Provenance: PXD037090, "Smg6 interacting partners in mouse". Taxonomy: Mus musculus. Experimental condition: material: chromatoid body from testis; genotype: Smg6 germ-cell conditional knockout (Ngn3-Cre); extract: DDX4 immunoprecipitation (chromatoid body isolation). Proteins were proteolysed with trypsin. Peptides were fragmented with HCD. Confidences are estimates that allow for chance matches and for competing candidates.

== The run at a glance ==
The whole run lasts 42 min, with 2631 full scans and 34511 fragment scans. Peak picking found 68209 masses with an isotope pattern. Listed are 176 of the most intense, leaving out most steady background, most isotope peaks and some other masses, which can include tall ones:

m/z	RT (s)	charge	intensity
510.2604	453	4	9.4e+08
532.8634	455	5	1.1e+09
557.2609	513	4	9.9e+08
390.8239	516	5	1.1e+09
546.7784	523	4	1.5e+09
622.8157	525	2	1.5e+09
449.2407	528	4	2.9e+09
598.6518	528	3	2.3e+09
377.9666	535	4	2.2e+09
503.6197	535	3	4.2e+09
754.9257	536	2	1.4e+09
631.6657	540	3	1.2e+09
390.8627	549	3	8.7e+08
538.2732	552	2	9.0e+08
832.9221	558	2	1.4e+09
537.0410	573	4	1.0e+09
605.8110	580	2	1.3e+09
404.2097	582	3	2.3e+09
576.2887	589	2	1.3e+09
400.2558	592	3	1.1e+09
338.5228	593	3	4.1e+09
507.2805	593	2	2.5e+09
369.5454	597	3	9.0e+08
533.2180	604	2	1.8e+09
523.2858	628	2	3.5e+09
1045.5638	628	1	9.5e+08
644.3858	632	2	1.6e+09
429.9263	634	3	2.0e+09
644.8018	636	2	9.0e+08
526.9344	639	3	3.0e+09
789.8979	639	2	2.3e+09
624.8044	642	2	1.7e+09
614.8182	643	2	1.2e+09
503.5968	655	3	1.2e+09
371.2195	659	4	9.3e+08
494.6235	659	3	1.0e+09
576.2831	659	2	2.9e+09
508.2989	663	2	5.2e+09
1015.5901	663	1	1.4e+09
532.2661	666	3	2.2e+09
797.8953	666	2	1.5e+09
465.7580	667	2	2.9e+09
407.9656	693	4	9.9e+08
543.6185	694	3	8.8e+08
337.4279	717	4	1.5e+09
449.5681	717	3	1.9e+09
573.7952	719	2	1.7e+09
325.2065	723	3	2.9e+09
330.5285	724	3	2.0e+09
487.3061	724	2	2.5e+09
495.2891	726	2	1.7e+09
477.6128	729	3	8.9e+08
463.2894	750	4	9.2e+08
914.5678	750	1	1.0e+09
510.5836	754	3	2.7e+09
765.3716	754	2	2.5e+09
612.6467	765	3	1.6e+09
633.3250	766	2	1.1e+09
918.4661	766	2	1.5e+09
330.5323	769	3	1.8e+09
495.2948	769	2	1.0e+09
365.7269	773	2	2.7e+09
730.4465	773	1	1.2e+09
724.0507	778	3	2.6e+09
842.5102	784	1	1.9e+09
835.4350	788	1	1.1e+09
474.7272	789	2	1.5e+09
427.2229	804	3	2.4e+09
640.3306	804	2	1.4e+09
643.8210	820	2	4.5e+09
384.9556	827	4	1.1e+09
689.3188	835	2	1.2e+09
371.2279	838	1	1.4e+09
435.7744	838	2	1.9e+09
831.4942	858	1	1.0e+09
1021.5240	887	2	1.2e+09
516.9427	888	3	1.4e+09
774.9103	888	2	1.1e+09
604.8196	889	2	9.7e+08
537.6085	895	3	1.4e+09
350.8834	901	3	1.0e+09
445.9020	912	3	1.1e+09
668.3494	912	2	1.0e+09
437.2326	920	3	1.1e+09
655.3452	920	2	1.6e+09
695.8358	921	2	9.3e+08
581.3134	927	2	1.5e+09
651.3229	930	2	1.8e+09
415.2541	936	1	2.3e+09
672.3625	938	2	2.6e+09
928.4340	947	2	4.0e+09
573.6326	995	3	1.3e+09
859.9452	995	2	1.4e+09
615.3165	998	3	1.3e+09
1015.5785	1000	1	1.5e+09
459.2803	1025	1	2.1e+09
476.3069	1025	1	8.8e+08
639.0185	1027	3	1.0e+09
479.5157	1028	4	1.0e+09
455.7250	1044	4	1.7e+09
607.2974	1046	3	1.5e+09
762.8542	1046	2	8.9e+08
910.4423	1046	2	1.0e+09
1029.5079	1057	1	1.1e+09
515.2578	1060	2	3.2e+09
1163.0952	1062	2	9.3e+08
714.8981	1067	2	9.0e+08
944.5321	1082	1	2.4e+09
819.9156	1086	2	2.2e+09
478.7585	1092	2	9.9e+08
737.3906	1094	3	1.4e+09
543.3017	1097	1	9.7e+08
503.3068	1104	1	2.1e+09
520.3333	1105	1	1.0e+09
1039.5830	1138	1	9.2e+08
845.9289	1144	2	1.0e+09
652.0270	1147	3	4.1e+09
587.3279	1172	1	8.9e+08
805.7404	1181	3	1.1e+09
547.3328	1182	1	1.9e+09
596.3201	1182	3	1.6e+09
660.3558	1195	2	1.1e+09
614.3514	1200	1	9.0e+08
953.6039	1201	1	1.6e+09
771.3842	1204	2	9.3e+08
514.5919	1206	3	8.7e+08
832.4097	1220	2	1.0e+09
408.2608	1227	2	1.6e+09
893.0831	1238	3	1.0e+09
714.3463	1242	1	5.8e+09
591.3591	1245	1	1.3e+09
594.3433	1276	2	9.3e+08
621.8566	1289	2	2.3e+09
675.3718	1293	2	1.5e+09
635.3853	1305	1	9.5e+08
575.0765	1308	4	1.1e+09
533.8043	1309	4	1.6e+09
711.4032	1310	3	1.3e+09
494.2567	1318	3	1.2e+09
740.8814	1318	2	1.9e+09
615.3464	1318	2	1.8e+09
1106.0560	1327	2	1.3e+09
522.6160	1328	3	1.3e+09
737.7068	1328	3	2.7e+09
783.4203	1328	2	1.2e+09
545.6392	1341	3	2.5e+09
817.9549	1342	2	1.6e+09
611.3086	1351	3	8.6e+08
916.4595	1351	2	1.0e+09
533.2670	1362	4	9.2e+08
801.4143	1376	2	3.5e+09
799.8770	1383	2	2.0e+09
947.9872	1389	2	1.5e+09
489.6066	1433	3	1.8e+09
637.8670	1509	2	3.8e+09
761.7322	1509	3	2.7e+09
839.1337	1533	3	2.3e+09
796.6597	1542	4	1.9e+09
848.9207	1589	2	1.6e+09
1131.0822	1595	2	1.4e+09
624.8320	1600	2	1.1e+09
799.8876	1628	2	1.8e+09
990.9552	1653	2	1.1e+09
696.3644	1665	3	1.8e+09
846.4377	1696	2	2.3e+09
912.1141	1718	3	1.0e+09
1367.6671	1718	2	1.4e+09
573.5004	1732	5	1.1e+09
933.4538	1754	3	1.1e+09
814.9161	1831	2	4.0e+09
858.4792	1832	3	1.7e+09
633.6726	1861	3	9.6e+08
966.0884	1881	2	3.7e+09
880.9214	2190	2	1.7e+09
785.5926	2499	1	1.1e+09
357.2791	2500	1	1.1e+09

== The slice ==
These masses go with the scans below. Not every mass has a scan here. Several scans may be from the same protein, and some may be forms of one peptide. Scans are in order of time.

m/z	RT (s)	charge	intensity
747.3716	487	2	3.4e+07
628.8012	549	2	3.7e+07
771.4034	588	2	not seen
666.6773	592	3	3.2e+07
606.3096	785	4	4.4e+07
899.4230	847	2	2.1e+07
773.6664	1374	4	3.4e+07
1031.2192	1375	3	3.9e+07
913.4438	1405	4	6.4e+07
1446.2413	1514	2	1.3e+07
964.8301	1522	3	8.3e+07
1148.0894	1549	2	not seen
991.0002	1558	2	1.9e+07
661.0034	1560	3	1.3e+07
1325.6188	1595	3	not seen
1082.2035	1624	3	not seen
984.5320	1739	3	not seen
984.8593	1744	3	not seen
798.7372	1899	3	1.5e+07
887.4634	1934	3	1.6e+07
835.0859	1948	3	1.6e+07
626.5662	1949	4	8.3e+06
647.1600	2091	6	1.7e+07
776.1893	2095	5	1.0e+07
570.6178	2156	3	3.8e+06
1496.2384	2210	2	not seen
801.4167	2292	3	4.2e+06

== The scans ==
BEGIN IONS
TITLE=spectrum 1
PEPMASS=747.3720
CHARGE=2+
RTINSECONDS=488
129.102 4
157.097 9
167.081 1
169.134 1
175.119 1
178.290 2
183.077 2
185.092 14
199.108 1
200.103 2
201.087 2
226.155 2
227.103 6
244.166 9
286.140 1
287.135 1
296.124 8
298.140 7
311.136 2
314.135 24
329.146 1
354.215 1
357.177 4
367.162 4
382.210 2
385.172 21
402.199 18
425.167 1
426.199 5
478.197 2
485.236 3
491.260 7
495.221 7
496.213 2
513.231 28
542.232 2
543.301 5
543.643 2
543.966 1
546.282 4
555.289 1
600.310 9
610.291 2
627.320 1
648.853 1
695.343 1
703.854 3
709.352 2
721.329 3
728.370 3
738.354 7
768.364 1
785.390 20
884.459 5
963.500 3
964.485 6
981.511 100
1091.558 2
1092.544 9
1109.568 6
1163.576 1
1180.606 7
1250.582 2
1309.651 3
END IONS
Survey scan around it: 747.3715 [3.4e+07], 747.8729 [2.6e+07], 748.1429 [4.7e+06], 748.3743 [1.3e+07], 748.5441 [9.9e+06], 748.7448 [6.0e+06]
Explained peaks: y2 +PK 244.166, y6 600.310, y7 +Q 728.370, y8 +G 785.390, y9 +V 884.459, y10 +P 981.511, y10++ 491.260, y11 +Q 1109.568, y11++ 555.289, y12 +A 1180.606, y13 +E 1309.651, y14++ +P 703.854, b2 +SP 185.092, b3 +E 314.135, b4 +A 385.172, b5 +Q 513.231, b7 +PV 709.352, b13 1250.582, y1-H2O 129.102, y2-H2O 226.155, y3-H2O 354.215, y8-NH3 768.364, y10-NH3 964.485, y11-NH3 1092.544, y12-NH3 1163.576, y14-NH3++ 695.343, b2-H2O 167.081, b3-H2O 296.124, b4-H2O 367.162, b5-H2O 495.221, a2 157.097, a3 286.140, a4 357.177, a5 485.236, int(EA-H2O) 183.077, int(PE-CO) 199.108, int(AQ) 200.103, int(EA) 201.087, int(PE) 227.103, int(PEA) 298.140, int(EAQ-H2O) 311.136, int(EAQ) 329.146, int(QPVG) 382.210, int(PEAQ) 426.199
Likeliest peptide: SPEAQPVGQGGNQPK, probability 99%

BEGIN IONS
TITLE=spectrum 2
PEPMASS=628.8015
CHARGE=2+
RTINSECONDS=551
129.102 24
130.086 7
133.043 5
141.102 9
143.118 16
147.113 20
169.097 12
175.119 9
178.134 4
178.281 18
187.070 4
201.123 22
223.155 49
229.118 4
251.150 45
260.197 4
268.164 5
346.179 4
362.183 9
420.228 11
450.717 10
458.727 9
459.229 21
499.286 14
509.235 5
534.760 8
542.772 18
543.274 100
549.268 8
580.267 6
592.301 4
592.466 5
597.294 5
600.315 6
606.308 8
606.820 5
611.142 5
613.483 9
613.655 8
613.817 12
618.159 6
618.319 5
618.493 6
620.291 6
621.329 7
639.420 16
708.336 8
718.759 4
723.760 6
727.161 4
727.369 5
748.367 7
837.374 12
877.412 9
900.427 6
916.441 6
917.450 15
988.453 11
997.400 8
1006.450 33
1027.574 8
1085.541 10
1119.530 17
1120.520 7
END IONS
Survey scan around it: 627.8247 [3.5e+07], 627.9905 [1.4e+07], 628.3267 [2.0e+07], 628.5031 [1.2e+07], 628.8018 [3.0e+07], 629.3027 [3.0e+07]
Explained peaks: y1 +K 147.113, y2 +L 260.197, y3 +C(cam) 420.228, y4 +E 549.268, y6 +AQ 748.367, y7 +E 877.412, y8 +E 1006.450, y9 +L 1119.530, b2 +HL 251.150, b4 +EE 509.235, b5 +A 580.267, b6 +Q 708.336, b7 +E 837.374, b8 +C(cam) 997.400, y1-H2O 129.102, y1-NH3 130.086, b3-H2O 362.183, a2 223.155, prec-NH3++ 620.291, imm(C(cam)) 133.043
Likeliest peptide: HLEEAQEC(cam)LK, probability 99%

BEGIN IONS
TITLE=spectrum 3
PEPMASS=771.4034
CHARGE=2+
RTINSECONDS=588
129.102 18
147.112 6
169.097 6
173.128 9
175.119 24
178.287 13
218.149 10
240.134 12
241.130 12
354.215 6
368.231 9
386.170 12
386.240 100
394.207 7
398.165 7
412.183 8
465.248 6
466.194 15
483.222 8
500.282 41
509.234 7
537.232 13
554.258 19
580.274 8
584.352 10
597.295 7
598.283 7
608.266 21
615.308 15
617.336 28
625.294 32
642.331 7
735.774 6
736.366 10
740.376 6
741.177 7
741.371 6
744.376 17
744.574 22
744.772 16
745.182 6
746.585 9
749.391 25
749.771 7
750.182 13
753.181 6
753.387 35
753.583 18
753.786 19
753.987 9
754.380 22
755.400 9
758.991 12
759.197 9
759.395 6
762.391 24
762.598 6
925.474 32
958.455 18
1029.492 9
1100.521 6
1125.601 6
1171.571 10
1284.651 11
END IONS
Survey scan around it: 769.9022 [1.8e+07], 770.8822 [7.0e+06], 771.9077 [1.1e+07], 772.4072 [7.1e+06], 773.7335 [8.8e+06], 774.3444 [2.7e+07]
Explained peaks: y1 +R 175.119, y5 617.336, y8 +PED 958.455, y9 +A 1029.492, y10 +A 1100.521, y11 +A 1171.571, y12 +L 1284.651, b6 584.352, b9 +PED 925.474, b11 +TV 1125.601, b2-NH3 241.130, b3-NH3 354.215, prec-H2O++ 762.391, int(AAP) 240.134
Likeliest peptide: TRLAAAPEDTVQNR, probability 99%

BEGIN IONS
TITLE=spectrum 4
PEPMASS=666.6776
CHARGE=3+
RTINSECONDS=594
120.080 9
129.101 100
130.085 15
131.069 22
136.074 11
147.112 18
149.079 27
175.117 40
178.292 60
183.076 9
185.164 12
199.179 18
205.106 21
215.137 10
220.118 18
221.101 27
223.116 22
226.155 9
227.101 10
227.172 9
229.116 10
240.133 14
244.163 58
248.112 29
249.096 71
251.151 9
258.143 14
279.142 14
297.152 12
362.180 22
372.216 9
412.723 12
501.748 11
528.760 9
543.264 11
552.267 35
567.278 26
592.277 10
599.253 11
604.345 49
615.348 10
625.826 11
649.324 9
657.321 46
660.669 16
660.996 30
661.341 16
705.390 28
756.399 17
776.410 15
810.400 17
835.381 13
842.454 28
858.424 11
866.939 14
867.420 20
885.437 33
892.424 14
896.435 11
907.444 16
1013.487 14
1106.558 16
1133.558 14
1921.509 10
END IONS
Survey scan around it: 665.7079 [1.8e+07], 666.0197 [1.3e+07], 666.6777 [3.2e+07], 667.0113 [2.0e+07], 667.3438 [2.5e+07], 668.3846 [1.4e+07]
Explained peaks: y1 +K 147.112, y2 +P 244.163, y3 +Q 372.216, y6 +QQQ 756.399, y7 +E 885.437, y8 +Q 1013.487, y13++ 810.400, y14++ +L 866.939, y1-H2O 129.101, y1-NH3 130.085, y2-H2O 226.155, y7-H2O 867.420, y9-NH3++ 567.278, y14-NH3++ 858.424, b2-H2O 248.112, b2-NH3 249.096, b3-NH3 362.180, prec-H2O+++ 660.669, prec-NH3+++ 660.996
Likeliest peptide: QHLLEINHQEQQQQPK, probability 90%

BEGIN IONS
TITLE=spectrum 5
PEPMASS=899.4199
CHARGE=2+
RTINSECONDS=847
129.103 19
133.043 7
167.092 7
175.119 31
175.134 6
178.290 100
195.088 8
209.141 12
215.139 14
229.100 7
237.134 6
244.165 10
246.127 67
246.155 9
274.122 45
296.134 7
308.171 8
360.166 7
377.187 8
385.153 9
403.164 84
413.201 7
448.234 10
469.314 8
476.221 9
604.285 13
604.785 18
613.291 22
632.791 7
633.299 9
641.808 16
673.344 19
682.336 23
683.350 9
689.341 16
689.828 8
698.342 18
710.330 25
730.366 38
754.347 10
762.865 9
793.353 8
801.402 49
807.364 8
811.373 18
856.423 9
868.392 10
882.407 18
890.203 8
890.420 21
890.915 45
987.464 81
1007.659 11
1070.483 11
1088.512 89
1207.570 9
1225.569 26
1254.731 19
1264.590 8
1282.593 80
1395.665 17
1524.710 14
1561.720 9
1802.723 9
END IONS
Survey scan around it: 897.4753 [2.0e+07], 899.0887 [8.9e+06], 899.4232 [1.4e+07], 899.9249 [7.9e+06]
Explained peaks: y1 +R 175.119, y2 +A 246.155, y4 +AM 448.234, y6 +PQ 673.344, y7 +G 730.366, y8 +A 801.402, y10 +GE 987.464, y11 +T 1088.512, y12 +H 1225.569, y12++ 613.291, y13 +G 1282.593, y13++ 641.808, y14 +L 1395.665, y14++ 698.342, y15 +E 1524.710, y15++ 762.865, b2 +C(cam)L 274.122, b3 +E 403.164, b6 +LGH 710.330, b7 +T 811.373, b8 +G 868.392, y3-NH3 360.166, y12-H2O 1207.570, y12-H2O++ 604.285, y12-NH3++ 604.785, y13-H2O 1264.590, y13-H2O++ 632.791, y14-H2O++ 689.341, y14-NH3++ 689.828, y15-NH3++ 754.347, b3-H2O 385.153, b7-H2O 793.353, a1 133.043, a2 246.127, a6 682.336, prec-H2O++ 890.420, prec-NH3++ 890.915, int(GH-CO) 167.092, int(GH) 195.088, int(GHT) 296.134, int(LGH) 308.171
Likeliest peptide: C(cam)LELGHTGEAGPQAMAR, probability 99%

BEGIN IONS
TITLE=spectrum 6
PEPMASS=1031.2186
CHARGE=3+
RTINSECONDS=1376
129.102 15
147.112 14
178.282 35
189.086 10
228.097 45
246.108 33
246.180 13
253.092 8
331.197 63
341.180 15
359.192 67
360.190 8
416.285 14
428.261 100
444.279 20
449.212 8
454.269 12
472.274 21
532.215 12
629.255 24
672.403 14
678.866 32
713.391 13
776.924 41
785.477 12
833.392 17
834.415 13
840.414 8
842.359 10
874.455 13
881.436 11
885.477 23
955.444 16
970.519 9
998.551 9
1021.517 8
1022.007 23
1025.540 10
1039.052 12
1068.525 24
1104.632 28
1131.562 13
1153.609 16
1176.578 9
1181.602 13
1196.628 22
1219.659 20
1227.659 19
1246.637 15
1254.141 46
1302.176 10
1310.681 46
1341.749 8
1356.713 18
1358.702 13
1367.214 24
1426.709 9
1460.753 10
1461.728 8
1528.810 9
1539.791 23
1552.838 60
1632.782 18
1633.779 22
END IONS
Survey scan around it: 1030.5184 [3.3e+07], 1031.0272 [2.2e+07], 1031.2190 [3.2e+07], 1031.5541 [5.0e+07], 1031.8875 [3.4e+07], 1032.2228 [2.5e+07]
Explained peaks: y1 +K 147.112, y2 +V 246.180, y4 +GI 416.285, y6 +QQ 672.403, y7 +L 785.477, y10 +GYV 1104.632, y11 +D 1219.659, y12 +H 1356.713, y12++ 678.866, y14 +PV 1552.838, y14++ 776.924, y23++ 1196.628, y24++ +D 1254.141, y25++ +L 1310.681, b2 +ST 189.086, b3 +G 246.108, b4 +L 359.192, b5 +I 472.274, b15 1426.709, b16 +I 1539.791, y1-H2O 129.102, y25-NH3++ 1302.176, b3-H2O 228.097, b4-H2O 341.180, b5-H2O 454.269, a4 331.197, a5 444.279, prec-NH3+++ 1025.540, int(HD) 253.092, int(PVHD) 449.212
Likeliest peptide: STGLILDSGATHTTAIPVHDGYVLQQGIVK, probability 99%

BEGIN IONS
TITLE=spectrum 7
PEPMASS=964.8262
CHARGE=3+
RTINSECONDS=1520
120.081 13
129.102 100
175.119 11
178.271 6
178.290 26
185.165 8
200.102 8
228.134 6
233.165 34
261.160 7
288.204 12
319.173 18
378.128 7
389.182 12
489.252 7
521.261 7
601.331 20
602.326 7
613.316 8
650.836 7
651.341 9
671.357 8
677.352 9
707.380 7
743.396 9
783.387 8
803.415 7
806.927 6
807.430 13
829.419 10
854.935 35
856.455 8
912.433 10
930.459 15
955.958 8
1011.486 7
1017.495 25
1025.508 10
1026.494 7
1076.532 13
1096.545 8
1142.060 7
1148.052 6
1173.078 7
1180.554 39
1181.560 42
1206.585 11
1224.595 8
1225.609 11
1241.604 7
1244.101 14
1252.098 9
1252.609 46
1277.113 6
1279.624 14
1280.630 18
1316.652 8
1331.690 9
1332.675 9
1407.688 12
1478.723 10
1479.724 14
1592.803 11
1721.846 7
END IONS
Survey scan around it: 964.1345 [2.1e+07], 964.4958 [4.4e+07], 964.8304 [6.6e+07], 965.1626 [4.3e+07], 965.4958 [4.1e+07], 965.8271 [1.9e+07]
Explained peaks: y1 +R 175.119, y2 +L 288.204, y5 +PSE 601.331, y7 +NN 829.419, y8 +T 930.459, y9 +S 1017.495, y10 +Y 1180.554, y11 +V 1279.624, y13 +AQ(deam) 1479.724, y14 +L 1592.803, y15 +E 1721.846, y17++ +YH 1011.486, y22++ 1252.609, y23++ +K 1316.652, b2 +FI 261.160, b11++ 650.836, b12++ +L 707.380, b14++ +AQ(deam) 807.430, y22-NH3++ 1244.101, a2 233.165, imm(F) 120.081, b11++ isotope 651.341, y10 isotope 1181.560, y11 isotope 1280.630
Likeliest peptide: FIKPLSNAYHELAQ(deam)VYSTNNPSELR, probability 30%; else FIKPLSNAYHELAQVYSTNNPSELR picked at isotope +1, probability 5%
Deamidation and a 13C precursor both add about 1 Da.

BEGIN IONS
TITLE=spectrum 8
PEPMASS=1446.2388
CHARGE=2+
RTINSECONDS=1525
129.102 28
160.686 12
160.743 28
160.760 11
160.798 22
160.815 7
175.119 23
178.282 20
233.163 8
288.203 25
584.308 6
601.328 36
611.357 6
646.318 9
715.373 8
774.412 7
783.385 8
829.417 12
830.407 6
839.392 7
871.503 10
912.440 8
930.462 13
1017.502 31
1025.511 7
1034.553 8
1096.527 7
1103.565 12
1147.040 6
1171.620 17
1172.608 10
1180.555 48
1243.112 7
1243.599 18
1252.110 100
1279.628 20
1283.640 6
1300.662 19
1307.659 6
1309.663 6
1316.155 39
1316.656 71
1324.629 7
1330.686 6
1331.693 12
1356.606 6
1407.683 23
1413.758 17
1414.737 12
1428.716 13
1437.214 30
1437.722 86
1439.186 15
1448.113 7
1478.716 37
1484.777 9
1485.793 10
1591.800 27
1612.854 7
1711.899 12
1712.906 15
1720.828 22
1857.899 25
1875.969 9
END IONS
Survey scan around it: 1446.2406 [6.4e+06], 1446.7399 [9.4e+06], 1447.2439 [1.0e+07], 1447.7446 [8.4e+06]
Explained peaks: y1 +R 175.119, y2 +L 288.203, y5 +PSE 601.328, y6 +N 715.373, y7 +N 829.417, y8 +T 930.462, y9 +S 1017.502, y10 +Y 1180.555, y11 +V 1279.628, y12 +Q 1407.683, y13 +A 1478.716, y14 +L 1591.800, y15 +E 1720.828, y16 +H 1857.899, y20++ 1147.040, y22++ +PL 1252.110, y23++ +K 1316.155, b8 871.503, b9 +Y 1034.553, b10 +H 1171.620, b11 +E 1300.662, b12 +L 1413.758, b13 +A 1484.777, b14 +Q 1612.854, b15 +V 1711.899, y5-NH3 584.308, y8-H2O 912.440, y22-H2O++ 1243.112, y22-NH3++ 1243.599, y23-NH3++ 1307.659, b11-NH3 1283.640, a2 233.163, prec-H2O++ 1437.214, prec-NH3++ 1437.722, int(PLSNAY) 646.318, y23++ isotope 1316.656, b13 isotope 1485.793, b15 isotope 1712.906
Likeliest peptide: FIKPLSNAYHELAQVYSTNNPSELR, probability 99%

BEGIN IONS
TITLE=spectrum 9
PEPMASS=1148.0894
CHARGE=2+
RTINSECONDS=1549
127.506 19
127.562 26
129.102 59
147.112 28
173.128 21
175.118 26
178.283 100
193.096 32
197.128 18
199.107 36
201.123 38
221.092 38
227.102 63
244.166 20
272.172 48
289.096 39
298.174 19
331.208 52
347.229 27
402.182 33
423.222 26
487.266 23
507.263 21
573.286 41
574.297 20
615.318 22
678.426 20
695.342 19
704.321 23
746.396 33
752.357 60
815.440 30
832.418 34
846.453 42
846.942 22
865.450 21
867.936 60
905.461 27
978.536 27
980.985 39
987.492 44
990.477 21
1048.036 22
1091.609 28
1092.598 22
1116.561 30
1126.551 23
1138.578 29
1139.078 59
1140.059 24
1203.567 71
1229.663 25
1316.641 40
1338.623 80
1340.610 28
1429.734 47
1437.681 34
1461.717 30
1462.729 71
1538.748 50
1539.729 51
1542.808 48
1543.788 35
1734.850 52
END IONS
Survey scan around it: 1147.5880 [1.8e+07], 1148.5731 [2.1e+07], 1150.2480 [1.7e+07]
Explained peaks: -
Likeliest peptide: unidentified
Part of the spectrum fits: TVMVGDRLDTDILLGSTC(cam)SLK, charge 2, m/z 1147.59; its peaks: y1 147.112, b2 201.123, y3 347.229, y4 507.263, y6 695.342, y7 752.357, y8 865.450, b9 987.492, y10 1091.609, b11 1203.567, b13 1429.734

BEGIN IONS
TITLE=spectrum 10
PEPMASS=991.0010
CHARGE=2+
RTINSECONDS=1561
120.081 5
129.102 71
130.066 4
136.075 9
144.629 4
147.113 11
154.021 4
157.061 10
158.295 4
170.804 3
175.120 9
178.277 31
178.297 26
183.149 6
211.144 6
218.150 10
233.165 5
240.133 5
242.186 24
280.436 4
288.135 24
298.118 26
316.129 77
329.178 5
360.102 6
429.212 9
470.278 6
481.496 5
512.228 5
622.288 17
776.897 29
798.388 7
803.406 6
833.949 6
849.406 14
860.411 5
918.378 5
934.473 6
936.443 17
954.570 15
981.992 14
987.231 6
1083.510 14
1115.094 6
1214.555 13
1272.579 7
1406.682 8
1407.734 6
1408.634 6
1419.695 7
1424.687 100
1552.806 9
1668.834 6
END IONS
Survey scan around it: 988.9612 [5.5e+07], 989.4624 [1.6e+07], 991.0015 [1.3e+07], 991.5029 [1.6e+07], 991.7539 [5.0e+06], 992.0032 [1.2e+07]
Explained peaks: y1 +K 147.113, y2 +A 218.150, y6 622.288, y9 +GGI 849.406, y10 +S 936.443, y11 +F 1083.510, y12 +M 1214.555, y14 +PI 1424.687, y15 +K 1552.806, y15++ 776.897, b2 +EW 316.129, b3 +I 429.212, y1-H2O 129.102, y3-H2O 329.178, y14-H2O 1406.682, b2-H2O 298.118, a2 288.135, prec-H2O++ 981.992, int(PI-CO) 183.149, int(PI) 211.144, int(IK) 242.186, int(KPIM) 470.278, imm(F) 120.081
Likeliest peptide: EWIKPIMFSGGIGSMEAK, probability 99%

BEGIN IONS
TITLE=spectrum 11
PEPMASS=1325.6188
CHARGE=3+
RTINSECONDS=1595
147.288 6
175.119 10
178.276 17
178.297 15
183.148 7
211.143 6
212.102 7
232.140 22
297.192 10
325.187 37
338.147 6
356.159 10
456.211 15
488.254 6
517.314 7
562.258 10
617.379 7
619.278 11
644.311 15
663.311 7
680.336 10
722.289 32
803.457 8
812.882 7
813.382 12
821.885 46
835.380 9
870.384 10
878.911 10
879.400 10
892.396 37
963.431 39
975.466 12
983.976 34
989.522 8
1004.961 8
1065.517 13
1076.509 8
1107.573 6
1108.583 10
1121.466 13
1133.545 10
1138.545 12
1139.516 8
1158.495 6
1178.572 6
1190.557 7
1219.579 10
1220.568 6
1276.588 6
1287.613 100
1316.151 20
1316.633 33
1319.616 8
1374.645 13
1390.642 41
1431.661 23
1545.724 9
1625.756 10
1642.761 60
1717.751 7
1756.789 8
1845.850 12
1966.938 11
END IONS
Explained peaks: y1 +R 175.119, y2 +G 232.140, y5 +SQD 562.258, y6 +C(cam) 722.289, y7 +I 835.380, y8 +G 892.396, y9 +A 963.431, y10 +I 1076.509, y11 +G 1133.545, y12 +G 1190.557, y13 +P 1287.613, y13++ 644.311, y14 +S 1374.645, y15 +G 1431.661, y16 +N 1545.724, y17 +P 1642.761, y17++ 821.885, y18 +N 1756.789, y18++ 878.911, y20 +PL 1966.938, y20++ 983.976, y21++ +Y 1065.517, b6 617.379, b7 +W 803.457, b9 +AD 989.522, b11 +DD 1219.579, b12 +G 1276.588, b13 +N 1390.642, b17 1845.850, b18++ +Y 1004.961, y17-NH3 1625.756, y17-H2O++ 812.882, y17-NH3++ 813.382, y18-NH3++ 870.384, y20-NH3++ 975.466, prec-H2O+++ 1319.616, int(PL-CO) 183.148, int(PL) 211.143, int(NP) 212.102, int(PLN) 325.187, int(PNGS) 356.159, int(PTEQ) 456.211, int(YPLN) 488.254, int(PTEQY) 619.278
Likeliest peptide: GLVPLHWADDDGNPTEQYPLNPNGSPGGIAGIC(cam)SQDGR, probability 99%

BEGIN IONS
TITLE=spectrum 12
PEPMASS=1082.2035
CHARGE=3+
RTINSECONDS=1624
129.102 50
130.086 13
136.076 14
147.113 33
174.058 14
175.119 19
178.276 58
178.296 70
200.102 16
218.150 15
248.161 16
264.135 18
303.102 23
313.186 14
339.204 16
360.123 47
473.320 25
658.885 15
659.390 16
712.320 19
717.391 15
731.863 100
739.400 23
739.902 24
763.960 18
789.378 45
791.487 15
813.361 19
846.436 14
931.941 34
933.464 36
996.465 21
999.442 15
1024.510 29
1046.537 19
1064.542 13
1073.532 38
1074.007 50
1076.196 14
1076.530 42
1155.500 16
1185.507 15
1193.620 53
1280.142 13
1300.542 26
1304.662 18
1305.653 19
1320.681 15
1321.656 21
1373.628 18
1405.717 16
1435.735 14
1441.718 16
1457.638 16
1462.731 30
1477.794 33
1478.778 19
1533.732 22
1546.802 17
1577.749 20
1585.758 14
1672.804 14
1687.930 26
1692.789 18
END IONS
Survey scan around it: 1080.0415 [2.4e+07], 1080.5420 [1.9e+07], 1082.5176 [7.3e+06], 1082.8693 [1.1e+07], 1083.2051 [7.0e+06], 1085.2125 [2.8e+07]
Explained peaks: y1 +K 147.113, y2 +A 218.150, y11 1304.662, y12 +H 1441.718, b2 +QA 200.102, b3 +I 313.186, y1-H2O 129.102, y1-NH3 130.086, prec-H2O+++ 1076.196, prec-NH3+++ 1076.530
Likeliest peptide: QAIDKMQMNTNQLTSVHADLC(cam)QLC(cam)LLAK, probability 60%

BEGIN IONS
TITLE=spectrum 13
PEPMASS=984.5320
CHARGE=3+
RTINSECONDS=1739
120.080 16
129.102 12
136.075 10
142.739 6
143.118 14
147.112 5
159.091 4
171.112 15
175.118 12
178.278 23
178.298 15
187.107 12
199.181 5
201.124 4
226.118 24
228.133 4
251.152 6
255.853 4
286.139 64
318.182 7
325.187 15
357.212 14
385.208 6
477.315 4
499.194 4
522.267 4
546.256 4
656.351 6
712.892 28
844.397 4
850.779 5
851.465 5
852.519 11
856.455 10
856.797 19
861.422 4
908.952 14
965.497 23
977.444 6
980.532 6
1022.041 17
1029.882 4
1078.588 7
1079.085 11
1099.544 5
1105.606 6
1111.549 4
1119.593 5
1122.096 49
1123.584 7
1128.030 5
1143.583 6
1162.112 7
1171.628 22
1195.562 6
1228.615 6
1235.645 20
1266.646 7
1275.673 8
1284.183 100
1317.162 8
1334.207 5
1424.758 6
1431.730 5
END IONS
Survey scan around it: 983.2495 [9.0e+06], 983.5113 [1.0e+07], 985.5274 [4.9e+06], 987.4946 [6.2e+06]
Explained peaks: y1 +R 175.118, y10++ 656.351, y11 +L 1424.758, y11++ 712.892, y14++ +NYD 908.952, y15++ +I 965.497, y16++ +I 1022.041, y17++ +L 1078.588, y18++ +S 1122.096, y19++ +V 1171.628, y20++ +Q 1235.645, y21++ +P 1284.183, b2 +GL 171.112, b3 +D 286.139, b4 +V 385.208, y21-NH3++ 1275.673, a2 143.118, a4 357.212, int(VS) 187.107, int(SL) 201.124, int(PQ) 226.118, int(QV) 228.133, int(IH) 251.152, int(VPQ) 325.187, imm(Y) 136.075, y17++ isotope 1079.085
Likeliest peptide: GLDVPQVSLIINYDLPNNRELYIHR, probability 99%

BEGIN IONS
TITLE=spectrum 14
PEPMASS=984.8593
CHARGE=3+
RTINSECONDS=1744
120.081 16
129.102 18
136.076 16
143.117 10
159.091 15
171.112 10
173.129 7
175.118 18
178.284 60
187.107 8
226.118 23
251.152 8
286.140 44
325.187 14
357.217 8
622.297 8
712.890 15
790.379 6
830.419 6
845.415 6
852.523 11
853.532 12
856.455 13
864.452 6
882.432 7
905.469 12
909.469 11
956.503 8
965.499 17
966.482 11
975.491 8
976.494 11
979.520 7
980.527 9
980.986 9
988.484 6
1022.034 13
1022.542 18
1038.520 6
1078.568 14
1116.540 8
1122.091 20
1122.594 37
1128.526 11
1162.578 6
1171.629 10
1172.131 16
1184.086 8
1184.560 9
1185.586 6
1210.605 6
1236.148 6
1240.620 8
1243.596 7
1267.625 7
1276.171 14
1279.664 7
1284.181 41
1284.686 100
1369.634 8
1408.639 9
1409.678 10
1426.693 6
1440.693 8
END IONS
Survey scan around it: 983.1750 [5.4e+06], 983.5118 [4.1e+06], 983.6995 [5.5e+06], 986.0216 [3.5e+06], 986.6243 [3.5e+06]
Explained peaks: y1 +R 175.118, y11++ 712.890, y15++ 965.499, y16++ +I 1022.034, y17++ +L 1078.568, y18++ +S 1122.091, y19++ +V 1171.629, y20++ +Q(deam) 1236.148, y21++ +P 1284.686, b2 +GL 171.112, b3 +D 286.140, y15-H2O++ 956.503, y21-NH3++ 1276.171, a2 143.117, int(LPN) 325.187, imm(Y) 136.076, y16++ isotope 1022.542, y18++ isotope 1122.594, y19++ isotope 1172.131
Likeliest peptide: GLDVPQ(deam)VSLIINYDLPNNRELYIHR, probability 30%

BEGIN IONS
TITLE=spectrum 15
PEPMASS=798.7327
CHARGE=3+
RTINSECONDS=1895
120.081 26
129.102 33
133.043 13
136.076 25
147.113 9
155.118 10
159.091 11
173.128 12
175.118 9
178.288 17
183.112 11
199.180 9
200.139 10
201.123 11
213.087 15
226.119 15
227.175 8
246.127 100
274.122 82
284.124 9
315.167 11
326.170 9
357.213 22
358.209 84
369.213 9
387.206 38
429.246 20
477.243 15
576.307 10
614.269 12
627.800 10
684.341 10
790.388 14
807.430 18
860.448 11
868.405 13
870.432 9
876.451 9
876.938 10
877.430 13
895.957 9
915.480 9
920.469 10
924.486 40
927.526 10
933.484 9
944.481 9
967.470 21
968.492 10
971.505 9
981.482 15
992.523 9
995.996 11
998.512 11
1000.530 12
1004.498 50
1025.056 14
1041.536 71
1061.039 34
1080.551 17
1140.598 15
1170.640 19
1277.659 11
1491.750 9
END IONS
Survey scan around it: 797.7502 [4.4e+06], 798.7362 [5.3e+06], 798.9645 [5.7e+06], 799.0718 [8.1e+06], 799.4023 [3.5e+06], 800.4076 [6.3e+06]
Explained peaks: y1 +K 147.113, y4 +PGG 358.209, y5 +A 429.246, y9 944.481, y10 +P 1041.536, y11 +V 1140.598, y12 +H 1277.659, y16++ 860.448, y18++ +GA 924.486, y19++ +C(cam) 1004.498, y20++ +L 1061.039, b2 +C(cam)L 274.122, b3 +L 387.206, b11++ 627.800, y1-H2O 129.102, y18-H2O++ 915.480, y19-NH3++ 995.996, a1 133.043, a2 246.127, int(LS-CO) 173.128, int(LS-H2O) 183.112, int(LL-CO) 199.180, int(LS) 201.123, int(APG) 226.119, int(LL) 227.175, imm(W) 159.091
Likeliest peptide: C(cam)LLC(cam)GALSELHVPSEWLAPGGK, probability 90%

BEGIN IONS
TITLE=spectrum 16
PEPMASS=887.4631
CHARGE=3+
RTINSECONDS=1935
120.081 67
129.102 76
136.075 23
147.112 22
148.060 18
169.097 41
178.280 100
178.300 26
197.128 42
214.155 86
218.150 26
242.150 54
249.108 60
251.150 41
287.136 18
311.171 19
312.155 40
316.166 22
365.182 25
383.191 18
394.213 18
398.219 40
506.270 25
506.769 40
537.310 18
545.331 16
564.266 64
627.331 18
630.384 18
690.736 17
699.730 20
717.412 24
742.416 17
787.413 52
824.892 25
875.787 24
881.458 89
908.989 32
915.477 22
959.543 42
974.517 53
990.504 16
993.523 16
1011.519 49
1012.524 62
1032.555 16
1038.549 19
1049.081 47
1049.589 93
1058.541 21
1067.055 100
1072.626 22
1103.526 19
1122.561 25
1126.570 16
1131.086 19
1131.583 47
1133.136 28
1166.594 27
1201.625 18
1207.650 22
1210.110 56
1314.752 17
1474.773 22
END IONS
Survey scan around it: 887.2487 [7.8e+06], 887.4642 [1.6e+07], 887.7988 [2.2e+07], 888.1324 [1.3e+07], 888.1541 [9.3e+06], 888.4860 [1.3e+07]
Explained peaks: y1 +K 147.112, y2 +A 218.150, y6 630.384, y7 +S 717.412, y9 +NK 959.543, y10 +I 1072.626, y12 +EL 1314.752, y13 +C(cam) 1474.773, y16++ +TQL 908.989, y17++ +M 974.517, y18++ +Q 1038.549, y19++ +G 1067.055, y20++ +Q 1131.086, y21++ +A 1166.594, y22++ +S 1210.110, b2 +QL 242.150, y1-H2O 129.102, y19-NH3++ 1058.541, y20-NH3++ 1122.561, y22-NH3++ 1201.625, b3-H2O 311.171, b3-NH3 312.155, b4-NH3 383.191, a2 214.155, prec-H2O+++ 881.458, int(SAQ) 287.136, y20++ isotope 1131.583
Likeliest peptide: QLSAQGQMTQLC(cam)ELINKSGELLAK, probability 99%

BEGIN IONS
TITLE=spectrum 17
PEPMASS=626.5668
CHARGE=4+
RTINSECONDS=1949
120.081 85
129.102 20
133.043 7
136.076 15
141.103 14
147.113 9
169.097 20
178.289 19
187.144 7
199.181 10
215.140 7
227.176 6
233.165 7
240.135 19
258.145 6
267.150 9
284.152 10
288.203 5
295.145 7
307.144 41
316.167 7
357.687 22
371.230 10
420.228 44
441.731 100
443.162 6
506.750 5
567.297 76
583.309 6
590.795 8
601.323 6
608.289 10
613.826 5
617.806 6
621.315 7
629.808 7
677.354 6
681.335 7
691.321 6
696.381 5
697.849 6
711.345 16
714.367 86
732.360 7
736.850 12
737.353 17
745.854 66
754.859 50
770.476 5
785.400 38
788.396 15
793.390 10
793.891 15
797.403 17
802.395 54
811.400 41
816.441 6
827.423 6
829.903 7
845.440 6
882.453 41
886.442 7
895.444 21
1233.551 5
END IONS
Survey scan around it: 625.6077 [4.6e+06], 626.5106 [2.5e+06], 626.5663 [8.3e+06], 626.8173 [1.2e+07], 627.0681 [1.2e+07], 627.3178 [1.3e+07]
Explained peaks: y1 +K 147.113, y2 +C(cam) 307.144, y3 +L 420.228, y4 +F 567.297, y4++ 284.152, y5 +F 714.367, y5++ 357.687, y6 +A 785.400, y7 +P 882.453, y7++ 441.731, y13++ 829.903, b2 +EK 258.145, b3 +L 371.230, b5 +TE 601.323, b7 +LM 845.440, b10++ +FEH 629.808, b11++ +Y 711.345, b12++ +S 754.859, b13++ +I 811.400, b15++ +PA 895.444, y1-H2O 129.102, b2-H2O 240.135, b5-H2O 583.309, b12-H2O++ 745.854, b13-H2O++ 802.395, b15-H2O++ 886.442, int(PA-CO) 141.103, int(PA) 169.097, int(LT-CO) 187.144, int(LT) 215.140, int(FF-CO) 267.150, int(FF) 295.145, int(PAF) 316.167, imm(F) 120.081, imm(C(cam)) 133.043, imm(Y) 136.076
Likeliest peptide: EKLTELMFEHYSIPAFFLC(cam)K, probability 99%

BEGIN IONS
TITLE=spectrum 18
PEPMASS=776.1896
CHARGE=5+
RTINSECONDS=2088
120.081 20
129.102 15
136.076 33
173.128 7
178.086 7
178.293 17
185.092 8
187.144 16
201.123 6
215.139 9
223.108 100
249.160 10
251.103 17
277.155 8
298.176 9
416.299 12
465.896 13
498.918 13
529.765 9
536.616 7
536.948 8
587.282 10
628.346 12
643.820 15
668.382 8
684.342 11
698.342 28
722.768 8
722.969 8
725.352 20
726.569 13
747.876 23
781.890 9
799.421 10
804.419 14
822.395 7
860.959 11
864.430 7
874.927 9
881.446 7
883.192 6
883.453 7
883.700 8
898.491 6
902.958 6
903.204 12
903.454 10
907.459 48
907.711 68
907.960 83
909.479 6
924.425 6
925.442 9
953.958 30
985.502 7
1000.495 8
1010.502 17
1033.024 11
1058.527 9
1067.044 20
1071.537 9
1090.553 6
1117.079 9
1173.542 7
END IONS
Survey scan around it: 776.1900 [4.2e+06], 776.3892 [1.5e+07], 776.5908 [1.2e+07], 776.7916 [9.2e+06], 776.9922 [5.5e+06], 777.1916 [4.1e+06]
Explained peaks: y3 +LRK 416.299, y5 +HD 668.382, y6 +M 799.421, y7 +V 898.491, y8 +C(cam) 1058.527, y8++ 529.765, y9 +D 1173.542, y9++ 587.282, y10++ +L 643.820, y11++ +Y 725.352, y12++ +L 781.890, y14++ +GE 874.927, y15++ +T 925.442, y16++ +G 953.958, y17++ +L 1010.502, y18++ +I 1067.044, y23+++ 881.446, y26+++ +VEE 1000.495, b2 +SY 251.103, b24+++ 864.430, y1-H2O 129.102, a2 223.108, int(PSL) 298.176, imm(Y) 136.076
Likeliest peptide: SYPSLTTKVEESGEHVILGTGELYLDC(cam)VMHDLRK, probability 99%

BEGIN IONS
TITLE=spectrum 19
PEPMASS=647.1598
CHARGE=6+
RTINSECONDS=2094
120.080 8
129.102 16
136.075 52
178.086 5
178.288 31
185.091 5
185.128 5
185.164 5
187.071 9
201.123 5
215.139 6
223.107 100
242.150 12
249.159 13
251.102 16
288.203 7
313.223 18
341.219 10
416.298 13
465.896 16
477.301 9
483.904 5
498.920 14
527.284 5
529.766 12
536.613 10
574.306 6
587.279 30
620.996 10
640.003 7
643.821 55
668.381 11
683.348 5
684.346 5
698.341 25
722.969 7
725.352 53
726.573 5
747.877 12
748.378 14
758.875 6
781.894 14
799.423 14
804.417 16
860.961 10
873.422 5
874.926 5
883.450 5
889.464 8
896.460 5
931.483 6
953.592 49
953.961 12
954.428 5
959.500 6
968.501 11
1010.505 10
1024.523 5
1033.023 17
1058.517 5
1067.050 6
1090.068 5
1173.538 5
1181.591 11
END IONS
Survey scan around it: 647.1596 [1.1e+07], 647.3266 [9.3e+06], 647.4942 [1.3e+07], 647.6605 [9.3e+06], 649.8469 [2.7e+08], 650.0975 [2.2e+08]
Explained peaks: y3 +LRK 416.298, y5 +HD 668.381, y6 +M 799.423, y8 +C(cam)V 1058.517, y8++ 529.766, y9++ +D 587.279, y10++ +L 643.821, y11++ +Y 725.352, y11+++ 483.904, y12++ +L 781.894, y14++ +GE 874.926, y16++ +GT 953.961, y17++ +L 1010.505, y18++ +I 1067.050, b2 +SY 251.102, y1-H2O 129.102, a2 223.107, int(PS) 185.091, int(GE) 187.071, int(SL) 201.123, int(LT) 215.139, imm(Y) 136.075
Likeliest peptide: SYPSLTTKVEESGEHVILGTGELYLDC(cam)VMHDLRK picked at isotope +1, probability 90%

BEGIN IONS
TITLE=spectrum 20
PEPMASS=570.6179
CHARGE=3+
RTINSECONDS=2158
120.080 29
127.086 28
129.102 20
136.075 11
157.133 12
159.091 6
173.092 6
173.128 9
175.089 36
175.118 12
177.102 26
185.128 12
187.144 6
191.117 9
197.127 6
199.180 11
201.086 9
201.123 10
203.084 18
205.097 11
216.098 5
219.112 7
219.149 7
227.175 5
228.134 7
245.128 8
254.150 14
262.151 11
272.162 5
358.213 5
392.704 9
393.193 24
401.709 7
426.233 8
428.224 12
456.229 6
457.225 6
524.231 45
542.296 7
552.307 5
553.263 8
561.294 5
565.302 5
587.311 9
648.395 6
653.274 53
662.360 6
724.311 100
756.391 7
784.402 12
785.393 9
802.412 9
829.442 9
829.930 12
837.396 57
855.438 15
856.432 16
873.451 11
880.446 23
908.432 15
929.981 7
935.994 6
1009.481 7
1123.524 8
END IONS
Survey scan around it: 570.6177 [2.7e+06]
Explained peaks: y1 +R 175.118, y2 +S 262.151, y3 +M 393.193, y4 +M 524.231, y5 +E 653.274, y6 +A 724.311, y7 +I 837.396, y8 +A 908.432, y9 +T 1009.481, y10 +N 1123.524, b2 +AM 203.084, b8 802.412, b9 +A 873.451, y2-NH3 245.128, y10-H2O++ 553.263, b5-H2O 456.229, b8-H2O 784.402, b8-NH3 785.393, b9-H2O 855.438, b9-NH3 856.432, a2 175.089, int(AI-CO) 157.133, int(TA) 173.092, int(AI) 185.128, int(LL-CO) 199.180, int(AE) 201.086, int(NT) 216.098, int(LL) 227.175, int(LN) 228.134, int(GTL-H2O) 254.150, int(GTL) 272.162
Likeliest peptide: AMGTLLNTAIAEMMSR, probability 99%

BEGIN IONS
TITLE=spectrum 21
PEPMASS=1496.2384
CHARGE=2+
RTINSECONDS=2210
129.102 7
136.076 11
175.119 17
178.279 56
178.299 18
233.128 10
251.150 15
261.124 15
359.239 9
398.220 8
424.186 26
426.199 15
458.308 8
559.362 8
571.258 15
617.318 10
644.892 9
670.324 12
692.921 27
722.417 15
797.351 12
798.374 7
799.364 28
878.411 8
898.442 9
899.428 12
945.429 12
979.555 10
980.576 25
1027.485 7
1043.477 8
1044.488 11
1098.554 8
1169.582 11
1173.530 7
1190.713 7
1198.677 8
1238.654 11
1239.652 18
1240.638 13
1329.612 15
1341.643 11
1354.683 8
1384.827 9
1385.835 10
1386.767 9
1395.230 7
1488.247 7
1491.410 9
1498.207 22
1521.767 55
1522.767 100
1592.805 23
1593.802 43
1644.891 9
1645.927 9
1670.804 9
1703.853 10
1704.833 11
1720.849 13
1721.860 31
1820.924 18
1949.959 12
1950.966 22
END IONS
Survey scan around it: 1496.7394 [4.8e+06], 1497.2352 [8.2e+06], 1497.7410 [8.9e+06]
Explained peaks: y1 +R 175.119, y3 +LA 359.239, y4 +V 458.308, y6 +YT 722.417, y9 +SAV 979.555, y11 +C(cam)V 1238.654, y14 +PAD 1521.767, y15 +A 1592.805, y16 +Q 1720.849, b6 797.351, int(PYY) 424.186, int(PYYF) 571.258, int(PYYFV) 670.324, int(PYYFVE) 799.364, imm(Y) 136.076, y14 isotope 1522.767, y15 isotope 1593.802
Likeliest peptide: LMEPYYFVEVQAPADC(cam)VSAVYTVLAR, probability 90%

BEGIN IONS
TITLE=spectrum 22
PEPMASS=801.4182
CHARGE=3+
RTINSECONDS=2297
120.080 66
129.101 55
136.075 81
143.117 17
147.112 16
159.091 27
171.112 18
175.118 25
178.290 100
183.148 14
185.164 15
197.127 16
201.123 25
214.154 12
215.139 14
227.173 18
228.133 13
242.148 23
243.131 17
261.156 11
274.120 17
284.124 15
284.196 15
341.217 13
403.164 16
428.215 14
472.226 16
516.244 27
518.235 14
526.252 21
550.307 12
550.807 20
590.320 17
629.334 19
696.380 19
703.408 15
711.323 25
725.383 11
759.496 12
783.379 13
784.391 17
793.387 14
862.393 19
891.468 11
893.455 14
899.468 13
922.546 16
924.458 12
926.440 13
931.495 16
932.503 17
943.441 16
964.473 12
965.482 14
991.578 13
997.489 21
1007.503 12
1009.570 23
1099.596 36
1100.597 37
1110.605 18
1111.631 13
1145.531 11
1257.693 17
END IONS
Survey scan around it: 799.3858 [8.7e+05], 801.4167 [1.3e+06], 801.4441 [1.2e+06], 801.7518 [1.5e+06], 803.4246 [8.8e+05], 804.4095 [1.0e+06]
Explained peaks: y1 +K 147.112, y7 759.496, y8 +Y 922.546, y9 +S 1009.570, y11 +FT 1257.693, b2 +QL 242.148, b8 943.441, b10 +MA 1145.531, y1-H2O 129.101, y9-H2O 991.578, b8-NH3 926.440, a2 214.154, imm(F) 120.080, imm(Y) 136.075
Likeliest peptide: QLMDNEVLMAFTSYATIILTK, probability 90%

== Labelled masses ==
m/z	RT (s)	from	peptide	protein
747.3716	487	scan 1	SPEAQPVGQGGNQPK	Wdr62
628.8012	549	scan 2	HLEEAQEC(cam)LK	Zw10
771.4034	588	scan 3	TRLAAAPEDTVQNR	Wdr62
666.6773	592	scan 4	QHLLEINHQEQQQQPK	Wdr62
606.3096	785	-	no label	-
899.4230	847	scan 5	C(cam)LELGHTGEAGPQAMAR	Pfas
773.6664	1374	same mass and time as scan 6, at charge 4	STGLILDSGATHTTAIPVHDGYVLQQGIVK	Actl6a
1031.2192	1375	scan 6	STGLILDSGATHTTAIPVHDGYVLQQGIVK	Actl6a
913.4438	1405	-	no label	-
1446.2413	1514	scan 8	FIKPLSNAYHELAQVYSTNNPSELR	Cops3
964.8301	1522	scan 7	FIKPLSNAYHELAQ(deam)VYSTNNPSELR (only a guess)	Cops3, if the peptide is right
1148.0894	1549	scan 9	no label	-
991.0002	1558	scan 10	EWIKPIMFSGGIGSMEAK	Pfas
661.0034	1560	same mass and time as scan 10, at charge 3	EWIKPIMFSGGIGSMEAK	Pfas
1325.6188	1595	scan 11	GLVPLHWADDDGNPTEQYPLNPNGSPGGIAGIC(cam)SQDGR	Pfas
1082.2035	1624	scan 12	QAIDKMQMNTNQLTSVHADLC(cam)QLC(cam)LLAK (uncertain)	Cops3, if the peptide is right
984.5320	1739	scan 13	GLDVPQVSLIINYDLPNNRELYIHR	Eif4a3
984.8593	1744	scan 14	GLDVPQ(deam)VSLIINYDLPNNRELYIHR (only a guess)	Eif4a3, if the peptide is right
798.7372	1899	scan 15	C(cam)LLC(cam)GALSELHVPSEWLAPGGK	a variant or close relative of Vcpip1
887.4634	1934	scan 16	QLSAQGQMTQLC(cam)ELINKSGELLAK	Cops3
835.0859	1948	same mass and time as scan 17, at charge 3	EKLTELMFEHYSIPAFFLC(cam)K	Actl6a
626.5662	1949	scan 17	EKLTELMFEHYSIPAFFLC(cam)K	Actl6a
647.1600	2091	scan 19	SYPSLTTKVEESGEHVILGTGELYLDC(cam)VMHDLRK picked at isotope +1	Eftud2
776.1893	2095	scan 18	SYPSLTTKVEESGEHVILGTGELYLDC(cam)VMHDLRK	Eftud2
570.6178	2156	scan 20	AMGTLLNTAIAEMMSR	Zw10
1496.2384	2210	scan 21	LMEPYYFVEVQAPADC(cam)VSAVYTVLAR	Eftud2
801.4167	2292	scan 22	QLMDNEVLMAFTSYATIILTK	Mgst1

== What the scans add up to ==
- Scans 1, 3 and 4: 3 peptides of WD repeat-containing protein 62 (Wdr62, Q3U3T8). These scans cover residues 46-59, 754-769 and 1143-1157 of its 1523 residues.
- Scans 2 and 20: 2 peptides of Centromere/kinetochore protein zw10 homolog (Zw10, O54692). These scans cover residues 137-146 and 652-667 of its 779 residues.
- Scans 5, 10 and 11: 3 peptides of Phosphoribosylformylglycinamidine synthase (Pfas, Q5SUR0). These scans cover residues 419-436, 974-990 and 1252-1289 of its 1337 residues.
- Scans 6 and 17: 2 peptides of Actin-like protein 6A (Actl6a, Q9Z2N8). These scans cover residues 134-153 and 165-194 of its 429 residues.
- Scans 8 and 16: 2 peptides of COP9 signalosome complex subunit 3 (Cops3, O88543). These scans cover residues 14-37 and 252-276 of its 423 residues. Scans 7 and 12 may belong here too.
- Scans 18, 19 and 21: 2 peptides of 116 kDa U5 small nuclear ribonucleoprotein component (Eftud2, O08810). These scans cover residues 612-645 and 826-851 of its 971 residues.